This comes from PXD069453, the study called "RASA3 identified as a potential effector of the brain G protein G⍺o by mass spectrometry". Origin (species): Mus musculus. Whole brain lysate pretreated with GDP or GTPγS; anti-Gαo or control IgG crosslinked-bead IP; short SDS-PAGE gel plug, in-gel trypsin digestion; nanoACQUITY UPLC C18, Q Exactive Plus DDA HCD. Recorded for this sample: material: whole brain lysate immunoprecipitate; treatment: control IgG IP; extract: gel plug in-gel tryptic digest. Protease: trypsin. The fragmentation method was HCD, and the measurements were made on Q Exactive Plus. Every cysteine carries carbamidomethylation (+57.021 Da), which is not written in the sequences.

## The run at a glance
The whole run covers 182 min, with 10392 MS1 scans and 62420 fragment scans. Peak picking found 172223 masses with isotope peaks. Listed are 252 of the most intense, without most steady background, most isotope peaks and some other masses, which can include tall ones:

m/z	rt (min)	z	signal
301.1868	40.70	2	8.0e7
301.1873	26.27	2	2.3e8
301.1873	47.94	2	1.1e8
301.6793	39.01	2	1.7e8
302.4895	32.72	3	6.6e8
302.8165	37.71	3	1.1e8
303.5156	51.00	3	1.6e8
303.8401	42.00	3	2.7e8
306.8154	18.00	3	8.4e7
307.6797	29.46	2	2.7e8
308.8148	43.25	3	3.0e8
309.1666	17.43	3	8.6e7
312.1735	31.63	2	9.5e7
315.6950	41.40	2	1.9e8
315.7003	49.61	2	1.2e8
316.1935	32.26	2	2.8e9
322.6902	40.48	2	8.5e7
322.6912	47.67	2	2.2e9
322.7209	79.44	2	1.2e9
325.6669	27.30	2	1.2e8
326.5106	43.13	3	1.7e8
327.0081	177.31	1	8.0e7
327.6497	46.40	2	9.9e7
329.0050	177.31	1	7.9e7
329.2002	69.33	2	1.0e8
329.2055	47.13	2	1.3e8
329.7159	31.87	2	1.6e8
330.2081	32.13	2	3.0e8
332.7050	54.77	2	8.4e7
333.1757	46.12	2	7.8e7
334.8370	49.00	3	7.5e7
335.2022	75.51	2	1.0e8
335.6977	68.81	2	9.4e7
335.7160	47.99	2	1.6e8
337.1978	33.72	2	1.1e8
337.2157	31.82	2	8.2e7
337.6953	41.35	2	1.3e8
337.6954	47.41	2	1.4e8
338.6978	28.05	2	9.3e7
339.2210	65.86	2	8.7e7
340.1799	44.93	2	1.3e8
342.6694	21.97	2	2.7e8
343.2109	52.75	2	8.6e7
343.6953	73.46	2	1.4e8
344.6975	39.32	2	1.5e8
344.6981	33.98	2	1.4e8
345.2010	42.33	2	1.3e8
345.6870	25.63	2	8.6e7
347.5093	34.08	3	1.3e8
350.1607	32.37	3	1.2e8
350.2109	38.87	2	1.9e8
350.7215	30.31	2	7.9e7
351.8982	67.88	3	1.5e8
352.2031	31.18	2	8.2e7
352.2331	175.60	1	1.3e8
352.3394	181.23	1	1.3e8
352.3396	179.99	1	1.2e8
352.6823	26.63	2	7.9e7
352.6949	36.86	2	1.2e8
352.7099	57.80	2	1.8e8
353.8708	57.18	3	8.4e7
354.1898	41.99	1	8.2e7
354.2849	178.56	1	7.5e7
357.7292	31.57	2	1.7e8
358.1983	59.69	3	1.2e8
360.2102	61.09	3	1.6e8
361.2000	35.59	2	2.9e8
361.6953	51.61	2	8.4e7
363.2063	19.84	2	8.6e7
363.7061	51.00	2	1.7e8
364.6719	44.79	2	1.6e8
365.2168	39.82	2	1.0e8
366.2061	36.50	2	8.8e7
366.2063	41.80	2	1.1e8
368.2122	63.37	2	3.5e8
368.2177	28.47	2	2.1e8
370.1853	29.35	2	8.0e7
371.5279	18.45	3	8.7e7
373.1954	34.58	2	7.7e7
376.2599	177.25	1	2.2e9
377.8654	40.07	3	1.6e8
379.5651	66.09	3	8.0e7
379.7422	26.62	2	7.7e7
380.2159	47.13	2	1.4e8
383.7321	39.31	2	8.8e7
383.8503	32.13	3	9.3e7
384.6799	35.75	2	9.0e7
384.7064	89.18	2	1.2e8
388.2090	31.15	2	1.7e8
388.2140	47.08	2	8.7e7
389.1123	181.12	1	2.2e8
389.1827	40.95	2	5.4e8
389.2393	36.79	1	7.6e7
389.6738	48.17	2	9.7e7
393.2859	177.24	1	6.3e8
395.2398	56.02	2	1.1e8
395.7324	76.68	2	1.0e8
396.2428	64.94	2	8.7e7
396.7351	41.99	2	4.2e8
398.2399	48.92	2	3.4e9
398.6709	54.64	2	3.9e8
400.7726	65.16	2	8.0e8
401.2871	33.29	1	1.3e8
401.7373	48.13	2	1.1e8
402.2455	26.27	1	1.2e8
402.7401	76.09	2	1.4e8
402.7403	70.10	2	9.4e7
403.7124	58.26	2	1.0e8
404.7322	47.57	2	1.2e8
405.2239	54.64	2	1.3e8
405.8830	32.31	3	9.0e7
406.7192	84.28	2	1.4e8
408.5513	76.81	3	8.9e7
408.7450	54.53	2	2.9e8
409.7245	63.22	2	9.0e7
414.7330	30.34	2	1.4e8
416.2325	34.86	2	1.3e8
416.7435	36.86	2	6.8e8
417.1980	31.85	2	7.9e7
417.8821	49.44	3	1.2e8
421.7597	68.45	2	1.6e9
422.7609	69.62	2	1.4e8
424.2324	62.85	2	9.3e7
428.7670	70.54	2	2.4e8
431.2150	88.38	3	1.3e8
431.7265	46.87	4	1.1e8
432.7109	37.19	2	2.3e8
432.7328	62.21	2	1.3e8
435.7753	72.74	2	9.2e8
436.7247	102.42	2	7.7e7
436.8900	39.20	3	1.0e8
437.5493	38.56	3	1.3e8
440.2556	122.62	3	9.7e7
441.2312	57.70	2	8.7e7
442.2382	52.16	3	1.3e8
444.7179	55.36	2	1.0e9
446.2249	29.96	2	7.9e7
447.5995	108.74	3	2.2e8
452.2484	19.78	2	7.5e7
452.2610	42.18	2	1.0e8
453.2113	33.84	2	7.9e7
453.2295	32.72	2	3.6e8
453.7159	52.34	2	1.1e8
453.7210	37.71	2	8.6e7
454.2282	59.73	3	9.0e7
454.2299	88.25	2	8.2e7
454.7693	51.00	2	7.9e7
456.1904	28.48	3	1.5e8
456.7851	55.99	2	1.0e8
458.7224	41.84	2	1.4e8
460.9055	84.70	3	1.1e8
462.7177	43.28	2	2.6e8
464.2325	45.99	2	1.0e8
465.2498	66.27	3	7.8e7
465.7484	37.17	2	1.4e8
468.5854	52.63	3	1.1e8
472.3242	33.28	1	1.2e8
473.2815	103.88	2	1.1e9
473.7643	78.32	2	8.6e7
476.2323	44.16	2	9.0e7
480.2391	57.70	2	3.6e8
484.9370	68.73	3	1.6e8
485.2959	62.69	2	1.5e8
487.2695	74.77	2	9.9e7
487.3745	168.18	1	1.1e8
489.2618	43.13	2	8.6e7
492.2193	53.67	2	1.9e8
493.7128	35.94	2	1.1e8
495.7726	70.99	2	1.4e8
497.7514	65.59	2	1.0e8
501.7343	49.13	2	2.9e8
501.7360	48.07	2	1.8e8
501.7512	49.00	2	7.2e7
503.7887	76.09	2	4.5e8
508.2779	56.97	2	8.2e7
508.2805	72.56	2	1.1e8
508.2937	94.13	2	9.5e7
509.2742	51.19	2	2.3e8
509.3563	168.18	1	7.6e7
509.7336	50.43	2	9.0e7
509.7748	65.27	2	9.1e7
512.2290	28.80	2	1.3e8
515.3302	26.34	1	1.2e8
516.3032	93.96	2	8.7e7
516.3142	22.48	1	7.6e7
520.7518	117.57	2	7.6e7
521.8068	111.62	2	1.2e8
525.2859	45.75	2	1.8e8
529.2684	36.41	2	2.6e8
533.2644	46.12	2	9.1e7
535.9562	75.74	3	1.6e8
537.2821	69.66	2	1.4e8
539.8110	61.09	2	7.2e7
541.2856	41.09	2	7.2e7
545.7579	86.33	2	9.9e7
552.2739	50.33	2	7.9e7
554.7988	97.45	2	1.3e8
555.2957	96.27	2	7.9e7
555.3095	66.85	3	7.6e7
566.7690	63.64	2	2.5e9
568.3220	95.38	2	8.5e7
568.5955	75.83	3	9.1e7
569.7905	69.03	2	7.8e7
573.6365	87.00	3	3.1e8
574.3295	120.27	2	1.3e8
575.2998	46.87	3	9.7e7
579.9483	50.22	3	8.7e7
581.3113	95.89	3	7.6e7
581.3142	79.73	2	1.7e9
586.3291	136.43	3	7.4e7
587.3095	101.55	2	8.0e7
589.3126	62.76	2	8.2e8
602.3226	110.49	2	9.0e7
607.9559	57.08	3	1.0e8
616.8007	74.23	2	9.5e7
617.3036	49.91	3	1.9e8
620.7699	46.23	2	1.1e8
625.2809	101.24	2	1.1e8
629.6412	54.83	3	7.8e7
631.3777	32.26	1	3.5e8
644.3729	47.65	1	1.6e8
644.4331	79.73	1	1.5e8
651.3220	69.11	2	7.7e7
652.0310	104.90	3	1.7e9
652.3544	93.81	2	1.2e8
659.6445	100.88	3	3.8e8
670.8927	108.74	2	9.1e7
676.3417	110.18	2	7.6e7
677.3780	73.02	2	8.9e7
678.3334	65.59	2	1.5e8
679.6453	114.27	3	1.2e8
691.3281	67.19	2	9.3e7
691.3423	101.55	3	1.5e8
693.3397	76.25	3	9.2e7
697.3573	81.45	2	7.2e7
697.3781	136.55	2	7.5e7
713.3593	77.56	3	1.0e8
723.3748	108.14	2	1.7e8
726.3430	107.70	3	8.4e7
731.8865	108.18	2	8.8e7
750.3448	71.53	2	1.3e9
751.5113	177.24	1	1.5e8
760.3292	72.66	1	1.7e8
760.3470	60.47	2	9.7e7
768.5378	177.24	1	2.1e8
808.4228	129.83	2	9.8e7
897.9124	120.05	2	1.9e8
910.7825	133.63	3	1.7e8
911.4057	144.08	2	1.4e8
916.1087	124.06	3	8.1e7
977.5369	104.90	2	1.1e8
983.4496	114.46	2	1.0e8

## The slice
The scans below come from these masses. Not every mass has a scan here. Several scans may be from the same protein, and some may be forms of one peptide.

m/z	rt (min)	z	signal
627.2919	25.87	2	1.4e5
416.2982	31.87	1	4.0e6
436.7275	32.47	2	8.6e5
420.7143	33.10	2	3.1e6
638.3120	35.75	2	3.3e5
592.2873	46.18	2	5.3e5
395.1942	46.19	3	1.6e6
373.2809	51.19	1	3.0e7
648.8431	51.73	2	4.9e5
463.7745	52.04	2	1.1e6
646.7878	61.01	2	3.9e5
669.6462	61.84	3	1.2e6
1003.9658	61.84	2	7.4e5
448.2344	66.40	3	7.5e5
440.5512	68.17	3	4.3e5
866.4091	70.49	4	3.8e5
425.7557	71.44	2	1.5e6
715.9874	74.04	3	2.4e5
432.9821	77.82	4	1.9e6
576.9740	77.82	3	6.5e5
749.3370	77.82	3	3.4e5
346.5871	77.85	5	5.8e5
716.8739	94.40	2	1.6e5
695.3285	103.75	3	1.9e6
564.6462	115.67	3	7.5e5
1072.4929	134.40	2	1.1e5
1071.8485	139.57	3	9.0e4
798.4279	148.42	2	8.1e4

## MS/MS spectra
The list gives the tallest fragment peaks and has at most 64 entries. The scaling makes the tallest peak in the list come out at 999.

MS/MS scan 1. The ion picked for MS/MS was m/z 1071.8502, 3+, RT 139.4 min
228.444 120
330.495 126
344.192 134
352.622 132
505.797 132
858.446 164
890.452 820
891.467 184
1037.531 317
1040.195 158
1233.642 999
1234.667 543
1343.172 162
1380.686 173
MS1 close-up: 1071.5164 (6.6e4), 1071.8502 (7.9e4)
Annotation: y8 (890.452), y9 (1037.531), y11 (1233.642), b8 (858.446)
Ranked matches:
1) SELVSEGRPVETDSESEFPVFPTTLTSDR as its M+2 isotope: 60%
Protein: Rho GTPase-activating protein 21 (Arhgap21, Q6DFV3), if the peptide is right

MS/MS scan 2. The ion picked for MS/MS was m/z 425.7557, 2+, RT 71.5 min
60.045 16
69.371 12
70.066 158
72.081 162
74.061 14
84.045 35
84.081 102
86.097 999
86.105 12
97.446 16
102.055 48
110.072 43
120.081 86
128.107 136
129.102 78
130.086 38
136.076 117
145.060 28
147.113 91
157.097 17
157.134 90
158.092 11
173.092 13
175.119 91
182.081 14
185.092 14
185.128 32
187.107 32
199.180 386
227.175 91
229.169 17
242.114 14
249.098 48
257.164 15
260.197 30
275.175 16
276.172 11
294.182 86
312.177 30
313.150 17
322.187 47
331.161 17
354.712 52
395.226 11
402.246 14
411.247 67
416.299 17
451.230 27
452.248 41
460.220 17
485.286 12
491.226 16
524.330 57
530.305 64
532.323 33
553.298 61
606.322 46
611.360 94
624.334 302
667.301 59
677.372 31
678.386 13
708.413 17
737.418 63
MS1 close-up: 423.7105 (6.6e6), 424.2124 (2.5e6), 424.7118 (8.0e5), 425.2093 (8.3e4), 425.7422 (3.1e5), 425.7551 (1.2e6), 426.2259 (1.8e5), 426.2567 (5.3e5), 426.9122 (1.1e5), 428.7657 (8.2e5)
Annotation: y1 (147.113), y2 (294.182), y3 (395.226), y4 (452.248), y5 (553.298), y6 (624.334), y7 (737.418), b2 (227.175), y1-H2O (129.102), y1-NH3 (130.086), y2-H2O (276.172), y6-H2O (606.322), a2 (199.180), internal-LA-CO (157.134), internal-AT (173.092), internal-LA (185.128), internal-ATGT (331.161), imm(T) (74.061), imm(K-NH3) (84.081), imm(L/I) (86.097), imm(F) (120.081)
Ranked matches:
1) LLATGTFK: 99%
Protein: Period circadian protein homolog 1 (Per1, O35973)

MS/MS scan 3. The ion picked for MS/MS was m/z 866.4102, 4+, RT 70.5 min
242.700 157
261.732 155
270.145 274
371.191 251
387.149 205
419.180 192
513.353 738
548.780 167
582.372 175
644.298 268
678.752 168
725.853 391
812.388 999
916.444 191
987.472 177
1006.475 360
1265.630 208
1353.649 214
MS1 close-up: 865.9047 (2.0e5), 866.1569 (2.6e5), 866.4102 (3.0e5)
Annotation: y5 (644.298), y7 (812.388), y13 (1353.649), y14++ (725.853), b20++ (1006.475), b28+++ (916.444), internal-TPA (270.145)
Ranked matches:
1) KDSAESHSSGHYVAVAQSGLPPASGQTPAPEQDR as its M+1 isotope: 55%
Protein: Capping protein-inhibiting regulator of actin dynamics (Cracd, Q5PR69), if the peptide is right

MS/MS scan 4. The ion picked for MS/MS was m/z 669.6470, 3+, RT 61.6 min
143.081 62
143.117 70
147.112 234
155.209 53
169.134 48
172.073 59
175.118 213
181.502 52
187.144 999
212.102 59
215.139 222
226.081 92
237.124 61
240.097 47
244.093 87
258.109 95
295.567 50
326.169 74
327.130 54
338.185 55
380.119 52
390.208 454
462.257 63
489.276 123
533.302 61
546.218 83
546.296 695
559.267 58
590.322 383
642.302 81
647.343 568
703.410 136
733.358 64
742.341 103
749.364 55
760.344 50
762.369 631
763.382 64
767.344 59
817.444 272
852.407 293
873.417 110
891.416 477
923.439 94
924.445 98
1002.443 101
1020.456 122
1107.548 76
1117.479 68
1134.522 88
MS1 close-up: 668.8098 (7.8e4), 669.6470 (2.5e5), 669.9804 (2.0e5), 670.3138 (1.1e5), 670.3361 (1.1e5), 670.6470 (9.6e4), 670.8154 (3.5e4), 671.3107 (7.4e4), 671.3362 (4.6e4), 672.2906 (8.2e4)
Annotation: y1 (175.118), y3 (390.208), y4 (489.276), y5 (546.296), y6 (647.343), y7 (762.369), y8 (891.416), y9 (1020.456), b2 (215.139), b5 (559.267), b7 (760.344), b8 (873.417), y9-H2O (1002.443), y10-NH3 (1117.479), b3-NH3 (326.169), b7-H2O (742.341), a2 (187.144), internal-NE-H2O (226.081), internal-QE-H2O (240.097), internal-NE (244.093), internal-QE (258.109)
Ranked matches:
1) TIQESSNLNEEDTGVTNR: 99%
Protein: Rho GTPase-activating protein 21 (Arhgap21, Q6DFV3)

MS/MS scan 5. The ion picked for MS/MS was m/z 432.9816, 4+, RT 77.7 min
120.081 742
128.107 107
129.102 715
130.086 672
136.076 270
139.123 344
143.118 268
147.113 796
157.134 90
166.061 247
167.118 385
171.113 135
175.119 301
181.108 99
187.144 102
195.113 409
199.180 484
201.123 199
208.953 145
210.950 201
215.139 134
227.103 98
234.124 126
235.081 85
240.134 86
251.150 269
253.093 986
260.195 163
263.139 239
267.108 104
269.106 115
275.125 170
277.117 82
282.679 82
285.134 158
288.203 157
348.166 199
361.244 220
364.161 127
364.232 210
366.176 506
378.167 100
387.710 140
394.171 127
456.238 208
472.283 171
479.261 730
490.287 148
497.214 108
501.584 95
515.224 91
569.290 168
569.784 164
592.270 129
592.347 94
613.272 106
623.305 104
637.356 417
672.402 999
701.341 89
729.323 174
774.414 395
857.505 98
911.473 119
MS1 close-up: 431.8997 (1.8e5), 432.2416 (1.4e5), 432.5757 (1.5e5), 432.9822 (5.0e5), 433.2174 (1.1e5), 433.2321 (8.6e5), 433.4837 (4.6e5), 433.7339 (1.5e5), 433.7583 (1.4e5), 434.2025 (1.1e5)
Annotation: y1 (147.113), y2 (260.195), y3 (361.244), y4 (490.287), y5 (637.356), y6 (774.414), y6++ (387.710), y7 (911.473), y7++ (456.238), y9++ (569.290), y12+++ (501.584), b3 (364.232), b4 (479.261), b4++ (240.134), b5 (592.347), y1-H2O (129.102), y1-NH3 (130.086), a2 (199.180), internal-PEH (364.161), internal-IHD (366.176), internal-FET (378.167), internal-HFET (515.224), imm(F) (120.081)
Ranked matches:
1) LIHDLPEHHFETLK: 99%
Protein: Rho GTPase-activating protein 21 (Arhgap21, Q6DFV3)

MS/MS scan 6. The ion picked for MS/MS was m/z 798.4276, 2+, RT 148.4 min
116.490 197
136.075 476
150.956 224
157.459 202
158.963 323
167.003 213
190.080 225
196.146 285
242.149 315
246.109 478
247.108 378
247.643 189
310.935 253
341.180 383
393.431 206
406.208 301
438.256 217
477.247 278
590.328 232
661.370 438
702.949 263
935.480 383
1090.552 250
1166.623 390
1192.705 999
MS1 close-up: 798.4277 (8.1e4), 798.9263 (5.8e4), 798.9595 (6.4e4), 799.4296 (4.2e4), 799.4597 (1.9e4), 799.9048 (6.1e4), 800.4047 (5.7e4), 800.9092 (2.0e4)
Annotation: y3 (406.208), y4 (477.247), y5 (590.328), y6 (661.370), y10 (1166.623), b3 (246.109), b9 (935.480), b4-H2O (341.180), internal-LQ (242.149), imm(Y) (136.075)
Ranked matches:
1) SGTLATLQYALACVK: 90%
Protein: Period circadian protein homolog 1 (Per1, O35973)

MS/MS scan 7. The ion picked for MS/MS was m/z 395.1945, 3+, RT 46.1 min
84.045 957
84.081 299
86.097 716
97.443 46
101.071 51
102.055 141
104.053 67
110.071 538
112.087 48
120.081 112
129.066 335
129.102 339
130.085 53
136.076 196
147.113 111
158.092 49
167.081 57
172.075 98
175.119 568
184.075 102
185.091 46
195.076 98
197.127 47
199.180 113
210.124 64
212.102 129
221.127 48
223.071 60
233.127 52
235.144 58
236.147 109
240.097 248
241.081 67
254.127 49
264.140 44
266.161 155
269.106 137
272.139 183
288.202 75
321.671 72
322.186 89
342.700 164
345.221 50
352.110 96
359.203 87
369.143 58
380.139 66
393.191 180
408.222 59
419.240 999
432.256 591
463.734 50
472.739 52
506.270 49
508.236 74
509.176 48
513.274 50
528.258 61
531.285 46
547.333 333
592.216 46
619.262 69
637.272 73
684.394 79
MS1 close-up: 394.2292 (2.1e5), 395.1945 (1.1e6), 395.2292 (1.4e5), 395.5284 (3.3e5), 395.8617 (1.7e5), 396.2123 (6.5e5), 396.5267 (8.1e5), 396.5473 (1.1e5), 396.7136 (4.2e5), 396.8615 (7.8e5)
Annotation: y1 (175.119), y2 (322.186), y3 (419.240), y3++ (210.124), y4 (547.333), y5 (684.394), y5++ (342.700), y6++ (408.222), y7++ (472.739), b2 (240.097), b3 (369.143), y1-NH3 (158.092), y7-H2O++ (463.734), y8-NH3++ (528.258), b2-NH3 (223.071), b3-NH3 (352.110), a1 (84.045), a2 (212.102), internal-HK (266.161), internal-MH (269.106), imm(K-NH3) (84.081), imm(Q) (101.071), imm(E) (102.055), imm(M) (104.053), imm(H) (110.071), imm(R-NH3) (112.087), imm(F) (120.081)
Ranked matches:
1) [Gln->pyro-Glu]-QQEMHKPFR: 99%
Protein: Rho GTPase-activating protein 21 (Arhgap21, Q6DFV3)

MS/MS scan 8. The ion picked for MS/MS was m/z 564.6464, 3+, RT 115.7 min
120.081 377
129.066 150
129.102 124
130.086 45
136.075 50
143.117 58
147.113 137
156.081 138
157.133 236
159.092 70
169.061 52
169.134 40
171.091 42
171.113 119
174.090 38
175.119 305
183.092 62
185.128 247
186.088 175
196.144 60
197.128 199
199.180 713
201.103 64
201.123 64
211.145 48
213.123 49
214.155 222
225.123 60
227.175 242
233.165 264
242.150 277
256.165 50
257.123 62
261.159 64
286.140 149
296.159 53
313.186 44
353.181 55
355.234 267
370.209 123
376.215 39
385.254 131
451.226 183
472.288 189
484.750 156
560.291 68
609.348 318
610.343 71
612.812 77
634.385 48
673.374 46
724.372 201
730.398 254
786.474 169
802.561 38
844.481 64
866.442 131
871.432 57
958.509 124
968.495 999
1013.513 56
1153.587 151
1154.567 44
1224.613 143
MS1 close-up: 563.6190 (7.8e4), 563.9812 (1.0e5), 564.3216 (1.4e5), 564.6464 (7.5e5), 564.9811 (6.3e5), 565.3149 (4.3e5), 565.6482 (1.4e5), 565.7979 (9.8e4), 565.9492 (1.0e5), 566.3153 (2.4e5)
Annotation: y1 (175.119), y3 (385.254), y4 (472.288), y5 (609.348), y6 (724.372), y8 (968.495), y8++ (484.750), y11 (1224.613), y11++ (612.812), b2 (227.175), b3 (355.234), a2 (199.180), internal-AG (129.066), internal-LA-CO (157.133), internal-LA (185.128), internal-GQ (186.088), internal-PI (211.145), internal-LQ-CO (214.155), internal-LQ (242.150), internal-AGQ (257.123), internal-QLA (313.186), internal-QLAG (370.209), imm(F) (120.081)
Ranked matches:
1) ILQLAGQPFDHSPIR: 99%
Protein: Period circadian protein homolog 1 (Per1, O35973)

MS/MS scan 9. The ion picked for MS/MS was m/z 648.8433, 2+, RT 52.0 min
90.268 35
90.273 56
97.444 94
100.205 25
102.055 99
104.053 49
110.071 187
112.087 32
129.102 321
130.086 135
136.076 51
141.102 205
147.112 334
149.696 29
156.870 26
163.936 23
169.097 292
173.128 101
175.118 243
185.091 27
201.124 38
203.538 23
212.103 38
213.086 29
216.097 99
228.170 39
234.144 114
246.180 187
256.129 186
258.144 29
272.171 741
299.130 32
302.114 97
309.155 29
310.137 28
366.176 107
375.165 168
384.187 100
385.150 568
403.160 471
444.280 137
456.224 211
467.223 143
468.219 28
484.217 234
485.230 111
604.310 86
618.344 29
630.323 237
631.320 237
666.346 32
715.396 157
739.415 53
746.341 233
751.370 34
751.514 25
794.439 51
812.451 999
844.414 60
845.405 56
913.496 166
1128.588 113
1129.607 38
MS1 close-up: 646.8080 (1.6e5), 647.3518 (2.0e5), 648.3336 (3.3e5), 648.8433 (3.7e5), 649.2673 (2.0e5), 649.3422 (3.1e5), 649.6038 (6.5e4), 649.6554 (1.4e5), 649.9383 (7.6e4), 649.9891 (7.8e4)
Annotation: y1 (147.112), y2 (234.144), y4 (444.280), y6 (618.344), y7 (715.396), y8 (812.451), y9 (913.496), y11 (1128.588), b2 (169.097), b3 (256.129), b4 (384.187), b5 (485.230), y1-H2O (129.102), y1-NH3 (130.086), y8-H2O (794.439), b4-H2O (366.176), b5-H2O (467.223), a2 (141.102)
Ranked matches:
1) PASQTPPSSPLSK: 99%
Protein: Capping protein-inhibiting regulator of actin dynamics (Cracd, Q5PR69)

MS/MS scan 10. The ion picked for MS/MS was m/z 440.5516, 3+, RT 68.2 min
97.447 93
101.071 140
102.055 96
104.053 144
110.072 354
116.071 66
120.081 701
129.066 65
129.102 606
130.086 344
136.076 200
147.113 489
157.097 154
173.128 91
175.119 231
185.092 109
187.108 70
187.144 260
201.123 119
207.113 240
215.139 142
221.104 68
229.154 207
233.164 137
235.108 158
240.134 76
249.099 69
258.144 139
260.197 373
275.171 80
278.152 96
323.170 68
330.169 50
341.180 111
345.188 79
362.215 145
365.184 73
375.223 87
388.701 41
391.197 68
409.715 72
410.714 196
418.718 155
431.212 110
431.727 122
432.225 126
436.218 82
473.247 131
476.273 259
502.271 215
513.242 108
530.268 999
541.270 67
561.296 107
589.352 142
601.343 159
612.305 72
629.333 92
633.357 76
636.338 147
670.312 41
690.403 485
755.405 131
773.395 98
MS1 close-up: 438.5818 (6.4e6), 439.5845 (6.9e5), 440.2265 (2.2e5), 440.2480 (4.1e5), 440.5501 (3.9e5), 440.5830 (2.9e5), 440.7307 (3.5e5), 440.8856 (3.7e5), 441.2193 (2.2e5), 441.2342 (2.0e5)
Annotation: y1 (147.113), y2 (278.152), y3 (365.184), y4 (436.218), y6 (636.338), y7 (773.395), y9+++ (330.169), b2 (185.092), y1-H2O (129.102), y1-NH3 (130.086), b10-NH3++ (513.242), a2 (157.097), imm(Q) (101.071), imm(M) (104.053), imm(H) (110.072), imm(F) (120.081)
Ranked matches:
1) PSFSQHSLASMK: 99%
Protein: Rho GTPase-activating protein 21 (Arhgap21, Q6DFV3)

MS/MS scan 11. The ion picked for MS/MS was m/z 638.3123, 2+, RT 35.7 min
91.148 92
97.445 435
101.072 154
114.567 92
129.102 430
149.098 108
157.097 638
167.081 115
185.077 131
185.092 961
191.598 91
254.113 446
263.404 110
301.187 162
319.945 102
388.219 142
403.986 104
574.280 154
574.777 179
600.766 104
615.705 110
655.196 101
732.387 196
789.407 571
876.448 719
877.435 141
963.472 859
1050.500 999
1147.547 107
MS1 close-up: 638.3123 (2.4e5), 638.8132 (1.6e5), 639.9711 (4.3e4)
Annotation: y3 (301.187), y4 (388.219), y8 (732.387), y9 (789.407), y10 (876.448), y11 (963.472), y12 (1050.500), y13 (1147.547), y13++ (574.280), y1-H2O (129.102), a2 (101.072), internal-PS-CO (157.097), internal-PS-H2O (167.081), internal-PS (185.092), y13++ iso1 (574.777)
Ranked matches:
1) GAPSSSGGSSISGPK: 99%
Protein: Isoform 3 of Serine/threonine-protein kinase DCLK2 (Dclk2, Q6PGN3-3) (or a close relative)

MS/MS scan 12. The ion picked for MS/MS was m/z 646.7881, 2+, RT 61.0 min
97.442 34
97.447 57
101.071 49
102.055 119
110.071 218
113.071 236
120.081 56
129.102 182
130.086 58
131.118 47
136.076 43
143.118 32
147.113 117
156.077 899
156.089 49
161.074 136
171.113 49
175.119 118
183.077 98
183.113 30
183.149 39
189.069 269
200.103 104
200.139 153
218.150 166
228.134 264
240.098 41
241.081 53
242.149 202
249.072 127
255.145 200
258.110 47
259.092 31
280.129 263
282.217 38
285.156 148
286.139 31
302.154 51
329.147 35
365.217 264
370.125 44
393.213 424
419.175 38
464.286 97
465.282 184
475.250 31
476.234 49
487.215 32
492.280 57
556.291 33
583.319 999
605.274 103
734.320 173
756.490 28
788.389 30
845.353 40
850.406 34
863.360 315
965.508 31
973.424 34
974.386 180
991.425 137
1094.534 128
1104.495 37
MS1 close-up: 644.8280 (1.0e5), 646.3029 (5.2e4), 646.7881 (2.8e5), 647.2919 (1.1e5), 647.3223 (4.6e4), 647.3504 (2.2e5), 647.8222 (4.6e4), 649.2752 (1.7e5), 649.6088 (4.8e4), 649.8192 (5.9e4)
Annotation: y1 (147.113), y2 (218.150), y4 (476.234), y5 (605.274), y6 (734.320), y7 (863.360), y8 (991.425), y9 (1104.495), b2 (189.069), b3 (302.154), y1-H2O (129.102), y1-NH3 (130.086), y2-H2O (200.139), y7-H2O (845.353), y8-NH3 (974.386), a2 (161.074), imm(Q) (101.071), imm(E) (102.055)
Ranked matches:
1) GMLQEEEEEAK: 99%
Protein: Capping protein-inhibiting regulator of actin dynamics (Cracd, Q5PR69)

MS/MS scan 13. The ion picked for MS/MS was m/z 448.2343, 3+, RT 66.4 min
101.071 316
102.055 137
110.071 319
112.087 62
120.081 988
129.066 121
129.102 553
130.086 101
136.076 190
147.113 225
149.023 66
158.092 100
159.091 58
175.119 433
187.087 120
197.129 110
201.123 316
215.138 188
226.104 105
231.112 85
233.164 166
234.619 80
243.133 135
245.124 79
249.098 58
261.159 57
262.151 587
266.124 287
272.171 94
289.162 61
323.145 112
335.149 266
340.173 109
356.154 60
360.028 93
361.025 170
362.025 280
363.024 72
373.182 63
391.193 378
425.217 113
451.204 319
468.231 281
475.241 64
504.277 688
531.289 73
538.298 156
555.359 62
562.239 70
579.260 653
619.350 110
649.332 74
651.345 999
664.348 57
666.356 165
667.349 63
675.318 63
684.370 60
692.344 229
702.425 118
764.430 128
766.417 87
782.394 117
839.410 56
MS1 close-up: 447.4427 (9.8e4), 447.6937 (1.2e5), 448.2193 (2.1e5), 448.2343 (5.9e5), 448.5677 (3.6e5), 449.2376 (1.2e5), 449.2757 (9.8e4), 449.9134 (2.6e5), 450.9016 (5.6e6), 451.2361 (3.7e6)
Annotation: y1 (175.119), y2 (262.151), y3 (391.193), y4 (504.277), y5 (651.345), y6 (764.430), b2 (266.124), b3 (323.145), b4 (451.204), b4++ (226.104), b5 (579.260), b6 (692.344), b7 (839.410), y1-NH3 (158.092), y2-NH3 (245.124), y3-H2O (373.182), b2-NH3 (249.098), b5-NH3 (562.239), b6-NH3 (675.318), a6 (664.348), internal-IE-CO (215.138), internal-LF-CO (233.164), internal-IE (243.133), internal-LF (261.159), imm(Q) (101.071), imm(E) (102.055), imm(H) (110.071), imm(R-NH3) (112.087), imm(F) (120.081)
Ranked matches:
1) HQGQQLFIESR: 99%
Protein: Period circadian protein homolog 1 (Per1, O35973)

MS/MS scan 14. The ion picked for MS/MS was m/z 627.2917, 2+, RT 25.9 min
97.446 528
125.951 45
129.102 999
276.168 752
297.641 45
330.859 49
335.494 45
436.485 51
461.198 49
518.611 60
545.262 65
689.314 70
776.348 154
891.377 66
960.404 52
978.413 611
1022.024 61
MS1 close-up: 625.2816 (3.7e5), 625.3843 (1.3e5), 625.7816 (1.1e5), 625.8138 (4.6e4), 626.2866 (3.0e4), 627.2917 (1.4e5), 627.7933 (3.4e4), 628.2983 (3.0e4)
Annotation: y5 (545.262), y7 (689.314), y8 (776.348), y9 (891.377), b2 (276.168), b10 (978.413), b4-NH3 (461.198), b10-H2O (960.404)
Ranked matches:
1) FKSDSGSPGDTR: 99%
Protein: Rho GTPase-activating protein 21 (Arhgap21, Q6DFV3)

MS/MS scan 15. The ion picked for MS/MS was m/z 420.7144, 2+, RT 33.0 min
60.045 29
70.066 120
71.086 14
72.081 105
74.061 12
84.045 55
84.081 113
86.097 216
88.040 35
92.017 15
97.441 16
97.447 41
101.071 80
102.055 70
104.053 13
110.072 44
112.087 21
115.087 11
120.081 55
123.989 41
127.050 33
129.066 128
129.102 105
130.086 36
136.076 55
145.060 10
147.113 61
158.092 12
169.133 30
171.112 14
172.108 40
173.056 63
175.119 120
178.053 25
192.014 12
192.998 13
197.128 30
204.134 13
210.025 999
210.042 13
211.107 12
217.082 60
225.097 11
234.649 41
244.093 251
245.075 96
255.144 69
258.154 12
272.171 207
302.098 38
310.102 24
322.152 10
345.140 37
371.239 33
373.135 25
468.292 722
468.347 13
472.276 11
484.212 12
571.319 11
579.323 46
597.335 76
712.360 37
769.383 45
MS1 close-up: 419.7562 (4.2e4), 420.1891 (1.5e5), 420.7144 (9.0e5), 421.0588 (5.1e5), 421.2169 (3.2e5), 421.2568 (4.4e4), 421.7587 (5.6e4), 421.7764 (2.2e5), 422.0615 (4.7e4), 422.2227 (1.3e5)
Annotation: y1 (175.119), y2 (272.171), y3 (371.239), y4 (468.292), y4++ (234.649), y5 (597.335), y6 (712.360), y7 (769.383), b2 (129.066), b3 (244.093), b4 (373.135), y1-NH3 (158.092), y2-NH3 (255.144), y5-H2O (579.323), a2 (101.071), a4 (345.140), internal-GD-CO (145.060), internal-PV-CO (169.133), internal-GD (173.056), internal-PV (197.128), internal-DE-CO (217.082), internal-DE (245.075), internal-GDE (302.098), imm(P) (70.066), imm(V) (72.081), imm(E-H2O) (84.045), imm(D) (88.040), imm(E) (102.055), imm(R-NH3) (112.087)
Ranked matches:
1) AGDEPVPR: 99%
Protein: Capping protein-inhibiting regulator of actin dynamics (Cracd, Q5PR69)

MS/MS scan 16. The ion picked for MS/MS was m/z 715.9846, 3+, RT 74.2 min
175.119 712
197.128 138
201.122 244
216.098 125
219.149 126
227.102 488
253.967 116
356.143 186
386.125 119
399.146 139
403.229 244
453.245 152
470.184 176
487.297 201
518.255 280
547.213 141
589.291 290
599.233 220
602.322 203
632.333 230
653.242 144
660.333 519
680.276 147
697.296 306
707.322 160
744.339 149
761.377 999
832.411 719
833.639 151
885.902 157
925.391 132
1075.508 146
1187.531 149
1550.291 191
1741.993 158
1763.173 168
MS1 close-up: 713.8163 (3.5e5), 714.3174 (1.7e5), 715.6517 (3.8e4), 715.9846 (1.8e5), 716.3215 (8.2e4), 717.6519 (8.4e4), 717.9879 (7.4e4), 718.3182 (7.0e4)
Annotation: y1 (175.119), y3 (403.229), y4 (518.255), y5 (589.291), y6 (660.333), y7 (761.377), y8 (832.411), y10 (1075.508), b5 (547.213), b7-H2O (697.296), internal-PE (227.102), internal-PEE (356.143), internal-PEEN (470.184), internal-PEENE (599.233)
Ranked matches:
1) QMEGTPAPEENEATAADIDR as its M+1 isotope: 90%
Protein: Capping protein-inhibiting regulator of actin dynamics (Cracd, Q5PR69)

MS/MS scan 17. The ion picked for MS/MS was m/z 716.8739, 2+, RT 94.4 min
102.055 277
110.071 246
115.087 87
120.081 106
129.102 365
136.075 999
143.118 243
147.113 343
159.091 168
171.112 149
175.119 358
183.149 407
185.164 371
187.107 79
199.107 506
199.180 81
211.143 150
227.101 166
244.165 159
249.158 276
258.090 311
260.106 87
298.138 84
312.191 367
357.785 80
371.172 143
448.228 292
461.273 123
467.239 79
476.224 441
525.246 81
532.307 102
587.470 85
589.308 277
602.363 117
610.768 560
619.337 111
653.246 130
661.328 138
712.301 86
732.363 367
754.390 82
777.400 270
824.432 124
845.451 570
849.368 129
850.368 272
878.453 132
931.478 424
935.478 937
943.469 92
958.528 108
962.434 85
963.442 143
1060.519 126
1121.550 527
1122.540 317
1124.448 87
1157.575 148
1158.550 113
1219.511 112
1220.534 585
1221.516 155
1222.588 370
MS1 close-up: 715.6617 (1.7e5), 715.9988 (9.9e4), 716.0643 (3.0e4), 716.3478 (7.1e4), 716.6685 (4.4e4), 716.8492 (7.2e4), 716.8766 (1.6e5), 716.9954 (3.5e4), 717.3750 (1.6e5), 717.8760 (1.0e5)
Annotation: y1 (147.113), y5 (461.273), y6 (532.307), y7 (619.337), y9 (777.400), y10 (878.453), y11 (935.478), y12 (1121.550), y13 (1222.588), b2 (211.143), b3 (312.191), y1-H2O (129.102), a2 (183.149), imm(W) (159.091)
Ranked matches:
1) LPTWGTGTSAGSGLK: 99%
Protein: Period circadian protein homolog 1 (Per1, O35973)

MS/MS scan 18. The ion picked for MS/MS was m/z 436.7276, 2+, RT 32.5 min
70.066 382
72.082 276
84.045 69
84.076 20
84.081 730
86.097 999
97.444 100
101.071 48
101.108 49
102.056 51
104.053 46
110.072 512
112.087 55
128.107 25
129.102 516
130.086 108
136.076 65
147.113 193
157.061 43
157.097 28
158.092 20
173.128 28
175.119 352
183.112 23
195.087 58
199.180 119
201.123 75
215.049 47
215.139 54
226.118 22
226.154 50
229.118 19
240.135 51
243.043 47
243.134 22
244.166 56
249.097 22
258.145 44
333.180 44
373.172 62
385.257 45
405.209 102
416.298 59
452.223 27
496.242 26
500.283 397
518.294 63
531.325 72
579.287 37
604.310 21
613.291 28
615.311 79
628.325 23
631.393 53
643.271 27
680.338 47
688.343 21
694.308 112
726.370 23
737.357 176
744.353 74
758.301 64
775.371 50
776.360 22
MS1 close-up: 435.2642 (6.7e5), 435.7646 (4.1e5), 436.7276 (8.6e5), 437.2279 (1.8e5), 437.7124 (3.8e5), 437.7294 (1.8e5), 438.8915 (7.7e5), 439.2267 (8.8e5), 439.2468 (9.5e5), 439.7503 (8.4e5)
Annotation: y1 (175.119), y4 (500.283), y5 (615.311), y6 (744.353), b2 (258.145), b3 (373.172), y1-NH3 (158.092), b2-H2O (240.135), a1 (101.108), imm(P) (70.066), imm(E-H2O) (84.045), imm(K-NH3) (84.081), imm(L/I) (86.097), imm(E) (102.056), imm(R-NH3) (112.087)
Ranked matches:
1) KEDPLDR: 95%
Protein: Rho GTPase-activating protein 21 (Arhgap21, Q6DFV3)

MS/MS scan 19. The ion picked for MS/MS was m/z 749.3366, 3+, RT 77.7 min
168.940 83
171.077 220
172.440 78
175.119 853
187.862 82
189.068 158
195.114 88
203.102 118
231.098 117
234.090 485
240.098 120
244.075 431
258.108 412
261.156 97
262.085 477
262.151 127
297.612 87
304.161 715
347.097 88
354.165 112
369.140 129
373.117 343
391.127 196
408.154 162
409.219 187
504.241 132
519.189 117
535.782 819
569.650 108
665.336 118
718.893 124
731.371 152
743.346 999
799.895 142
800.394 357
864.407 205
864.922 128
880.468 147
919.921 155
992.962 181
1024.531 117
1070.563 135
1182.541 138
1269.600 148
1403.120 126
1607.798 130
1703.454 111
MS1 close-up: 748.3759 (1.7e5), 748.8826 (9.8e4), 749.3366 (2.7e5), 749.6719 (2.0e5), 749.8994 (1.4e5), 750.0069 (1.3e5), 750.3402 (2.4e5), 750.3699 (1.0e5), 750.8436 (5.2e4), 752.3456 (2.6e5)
Annotation: y1 (175.119), y2 (304.161), y4 (504.241), y9 (1070.563), y9++ (535.782), y14++ (743.346), y15++ (799.895), y16++ (864.407), y18++ (992.962), b2 (262.085), b3 (391.127), b4 (519.189), y17-NH3++ (919.921), b2-H2O (244.075), b3-H2O (373.117), a2 (234.090), internal-TE-CO (203.102), internal-TE (231.098), internal-EQ-H2O (240.098), internal-EQ (258.108)
Ranked matches:
1) CTEQELGGADDPARLEAEER: 90%
Protein: Capping protein-inhibiting regulator of actin dynamics (Cracd, Q5PR69)

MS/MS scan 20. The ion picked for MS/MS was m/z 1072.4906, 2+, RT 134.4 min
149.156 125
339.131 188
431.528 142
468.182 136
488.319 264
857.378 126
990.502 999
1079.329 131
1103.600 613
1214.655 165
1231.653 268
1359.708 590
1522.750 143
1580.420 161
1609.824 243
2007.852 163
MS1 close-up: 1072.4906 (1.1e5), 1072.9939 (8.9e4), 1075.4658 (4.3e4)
Annotation: y4 (488.319), y8 (990.502), y9 (1103.600), y10 (1231.653), y11 (1359.708), y12 (1522.750), y13 (1609.824)
Ranked matches:
1) ETSGCSYQQINCLDSILR: 90%
Protein: Period circadian protein homolog 1 (Per1, O35973)

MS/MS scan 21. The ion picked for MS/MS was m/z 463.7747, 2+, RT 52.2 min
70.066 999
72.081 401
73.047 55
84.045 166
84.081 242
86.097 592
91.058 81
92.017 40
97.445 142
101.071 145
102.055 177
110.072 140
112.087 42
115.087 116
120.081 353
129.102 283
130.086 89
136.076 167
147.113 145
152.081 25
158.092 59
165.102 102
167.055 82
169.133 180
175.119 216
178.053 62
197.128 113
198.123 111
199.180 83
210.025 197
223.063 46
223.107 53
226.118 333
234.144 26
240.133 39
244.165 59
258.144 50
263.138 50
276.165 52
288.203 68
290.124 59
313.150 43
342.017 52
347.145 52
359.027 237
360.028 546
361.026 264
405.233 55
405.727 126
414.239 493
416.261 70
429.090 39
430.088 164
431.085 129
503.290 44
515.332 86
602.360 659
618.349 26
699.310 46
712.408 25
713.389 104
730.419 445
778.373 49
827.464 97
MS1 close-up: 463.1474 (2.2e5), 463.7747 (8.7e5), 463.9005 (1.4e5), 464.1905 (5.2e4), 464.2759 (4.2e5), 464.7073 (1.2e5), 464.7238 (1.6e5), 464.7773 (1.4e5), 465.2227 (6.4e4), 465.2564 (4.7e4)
Annotation: y1 (175.119), y2 (288.203), y3 (416.261), y4 (515.332), y5 (602.360), y6 (730.419), y7++ (414.239), b2 (197.128), y1-NH3 (158.092), y6-H2O (712.408), y6-NH3 (713.389), y7-H2O++ (405.233), y7-NH3++ (405.727), a2 (169.133), internal-PQ-CO (198.123), internal-PQ (226.118), internal-PQS (313.150), imm(P) (70.066), imm(V) (72.081), imm(Q-NH3) (84.045), imm(L/I) (86.097), imm(Q) (101.071), imm(R-NH3) (112.087)
Ranked matches:
1) VPQSVQIR: 99%
Protein: Rho GTPase-activating protein 21 (Arhgap21, Q6DFV3)

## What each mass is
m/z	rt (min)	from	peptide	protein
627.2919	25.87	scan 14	FKSDSGSPGDTR	Arhgap21
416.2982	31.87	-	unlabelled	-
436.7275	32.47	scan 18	KEDPLDR	Arhgap21
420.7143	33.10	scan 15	AGDEPVPR	Cracd
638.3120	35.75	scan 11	GAPSSSGGSSISGPK	Dclk2 (or a close relative)
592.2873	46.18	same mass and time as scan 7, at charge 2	[Gln->pyro-Glu]-QQEMHKPFR	Arhgap21
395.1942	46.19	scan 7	[Gln->pyro-Glu]-QQEMHKPFR	Arhgap21
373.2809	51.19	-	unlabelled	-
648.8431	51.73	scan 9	PASQTPPSSPLSK	Cracd
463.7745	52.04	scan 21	VPQSVQIR	Arhgap21
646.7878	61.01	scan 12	GMLQEEEEEAK	Cracd
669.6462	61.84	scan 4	TIQESSNLNEEDTGVTNR	Arhgap21
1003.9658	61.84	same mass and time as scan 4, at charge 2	TIQESSNLNEEDTGVTNR	Arhgap21
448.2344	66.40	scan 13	HQGQQLFIESR	Per1
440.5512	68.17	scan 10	PSFSQHSLASMK	Arhgap21
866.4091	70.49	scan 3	KDSAESHSSGHYVAVAQSGLPPASGQTPAPEQDR as its M+1 isotope (uncertain)	Cracd, if the peptide is right
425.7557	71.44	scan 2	LLATGTFK	Per1
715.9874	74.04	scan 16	QMEGTPAPEENEATAADIDR as its M+1 isotope	Cracd
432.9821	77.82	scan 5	LIHDLPEHHFETLK	Arhgap21
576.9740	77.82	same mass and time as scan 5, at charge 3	LIHDLPEHHFETLK	Arhgap21
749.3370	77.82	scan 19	CTEQELGGADDPARLEAEER	Cracd
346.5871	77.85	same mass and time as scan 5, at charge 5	LIHDLPEHHFETLK	Arhgap21
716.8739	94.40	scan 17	LPTWGTGTSAGSGLK	Per1
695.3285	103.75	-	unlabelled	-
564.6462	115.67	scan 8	ILQLAGQPFDHSPIR	Per1
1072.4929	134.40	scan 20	ETSGCSYQQINCLDSILR	Per1
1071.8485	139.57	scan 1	SELVSEGRPVETDSESEFPVFPTTLTSDR as its M+2 isotope (uncertain)	Arhgap21, if the peptide is right
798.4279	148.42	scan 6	SGTLATLQYALACVK	Per1

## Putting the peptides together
- Scans 2, 6, 8, 13, 17 and 20: 6 peptides of Period circadian protein homolog 1 (Per1, O35973). These scans cover residues 159-173, 275-289, 412-426, 558-568, 577-584 and 619-636 of its 1291 residues.
- Scans 4, 5, 7, 10, 14, 18 and 21: 7 peptides of Rho GTPase-activating protein 21 (Arhgap21, Q6DFV3). These scans cover residues 442-449, 541-549, 630-641, 1028-1045, 1243-1249, 1256-1269 and 1698-1709 of its 1945 residues. Scan 1 may belong here too.
- Scans 9, 12, 15, 16 and 19: 5 peptides of Capping protein-inhibiting regulator of actin dynamics (Cracd, Q5PR69). These scans cover residues 316-335, 462-472, 578-597, 764-771 and 1029-1041 of its 1291 residues. Scan 3 may belong here too.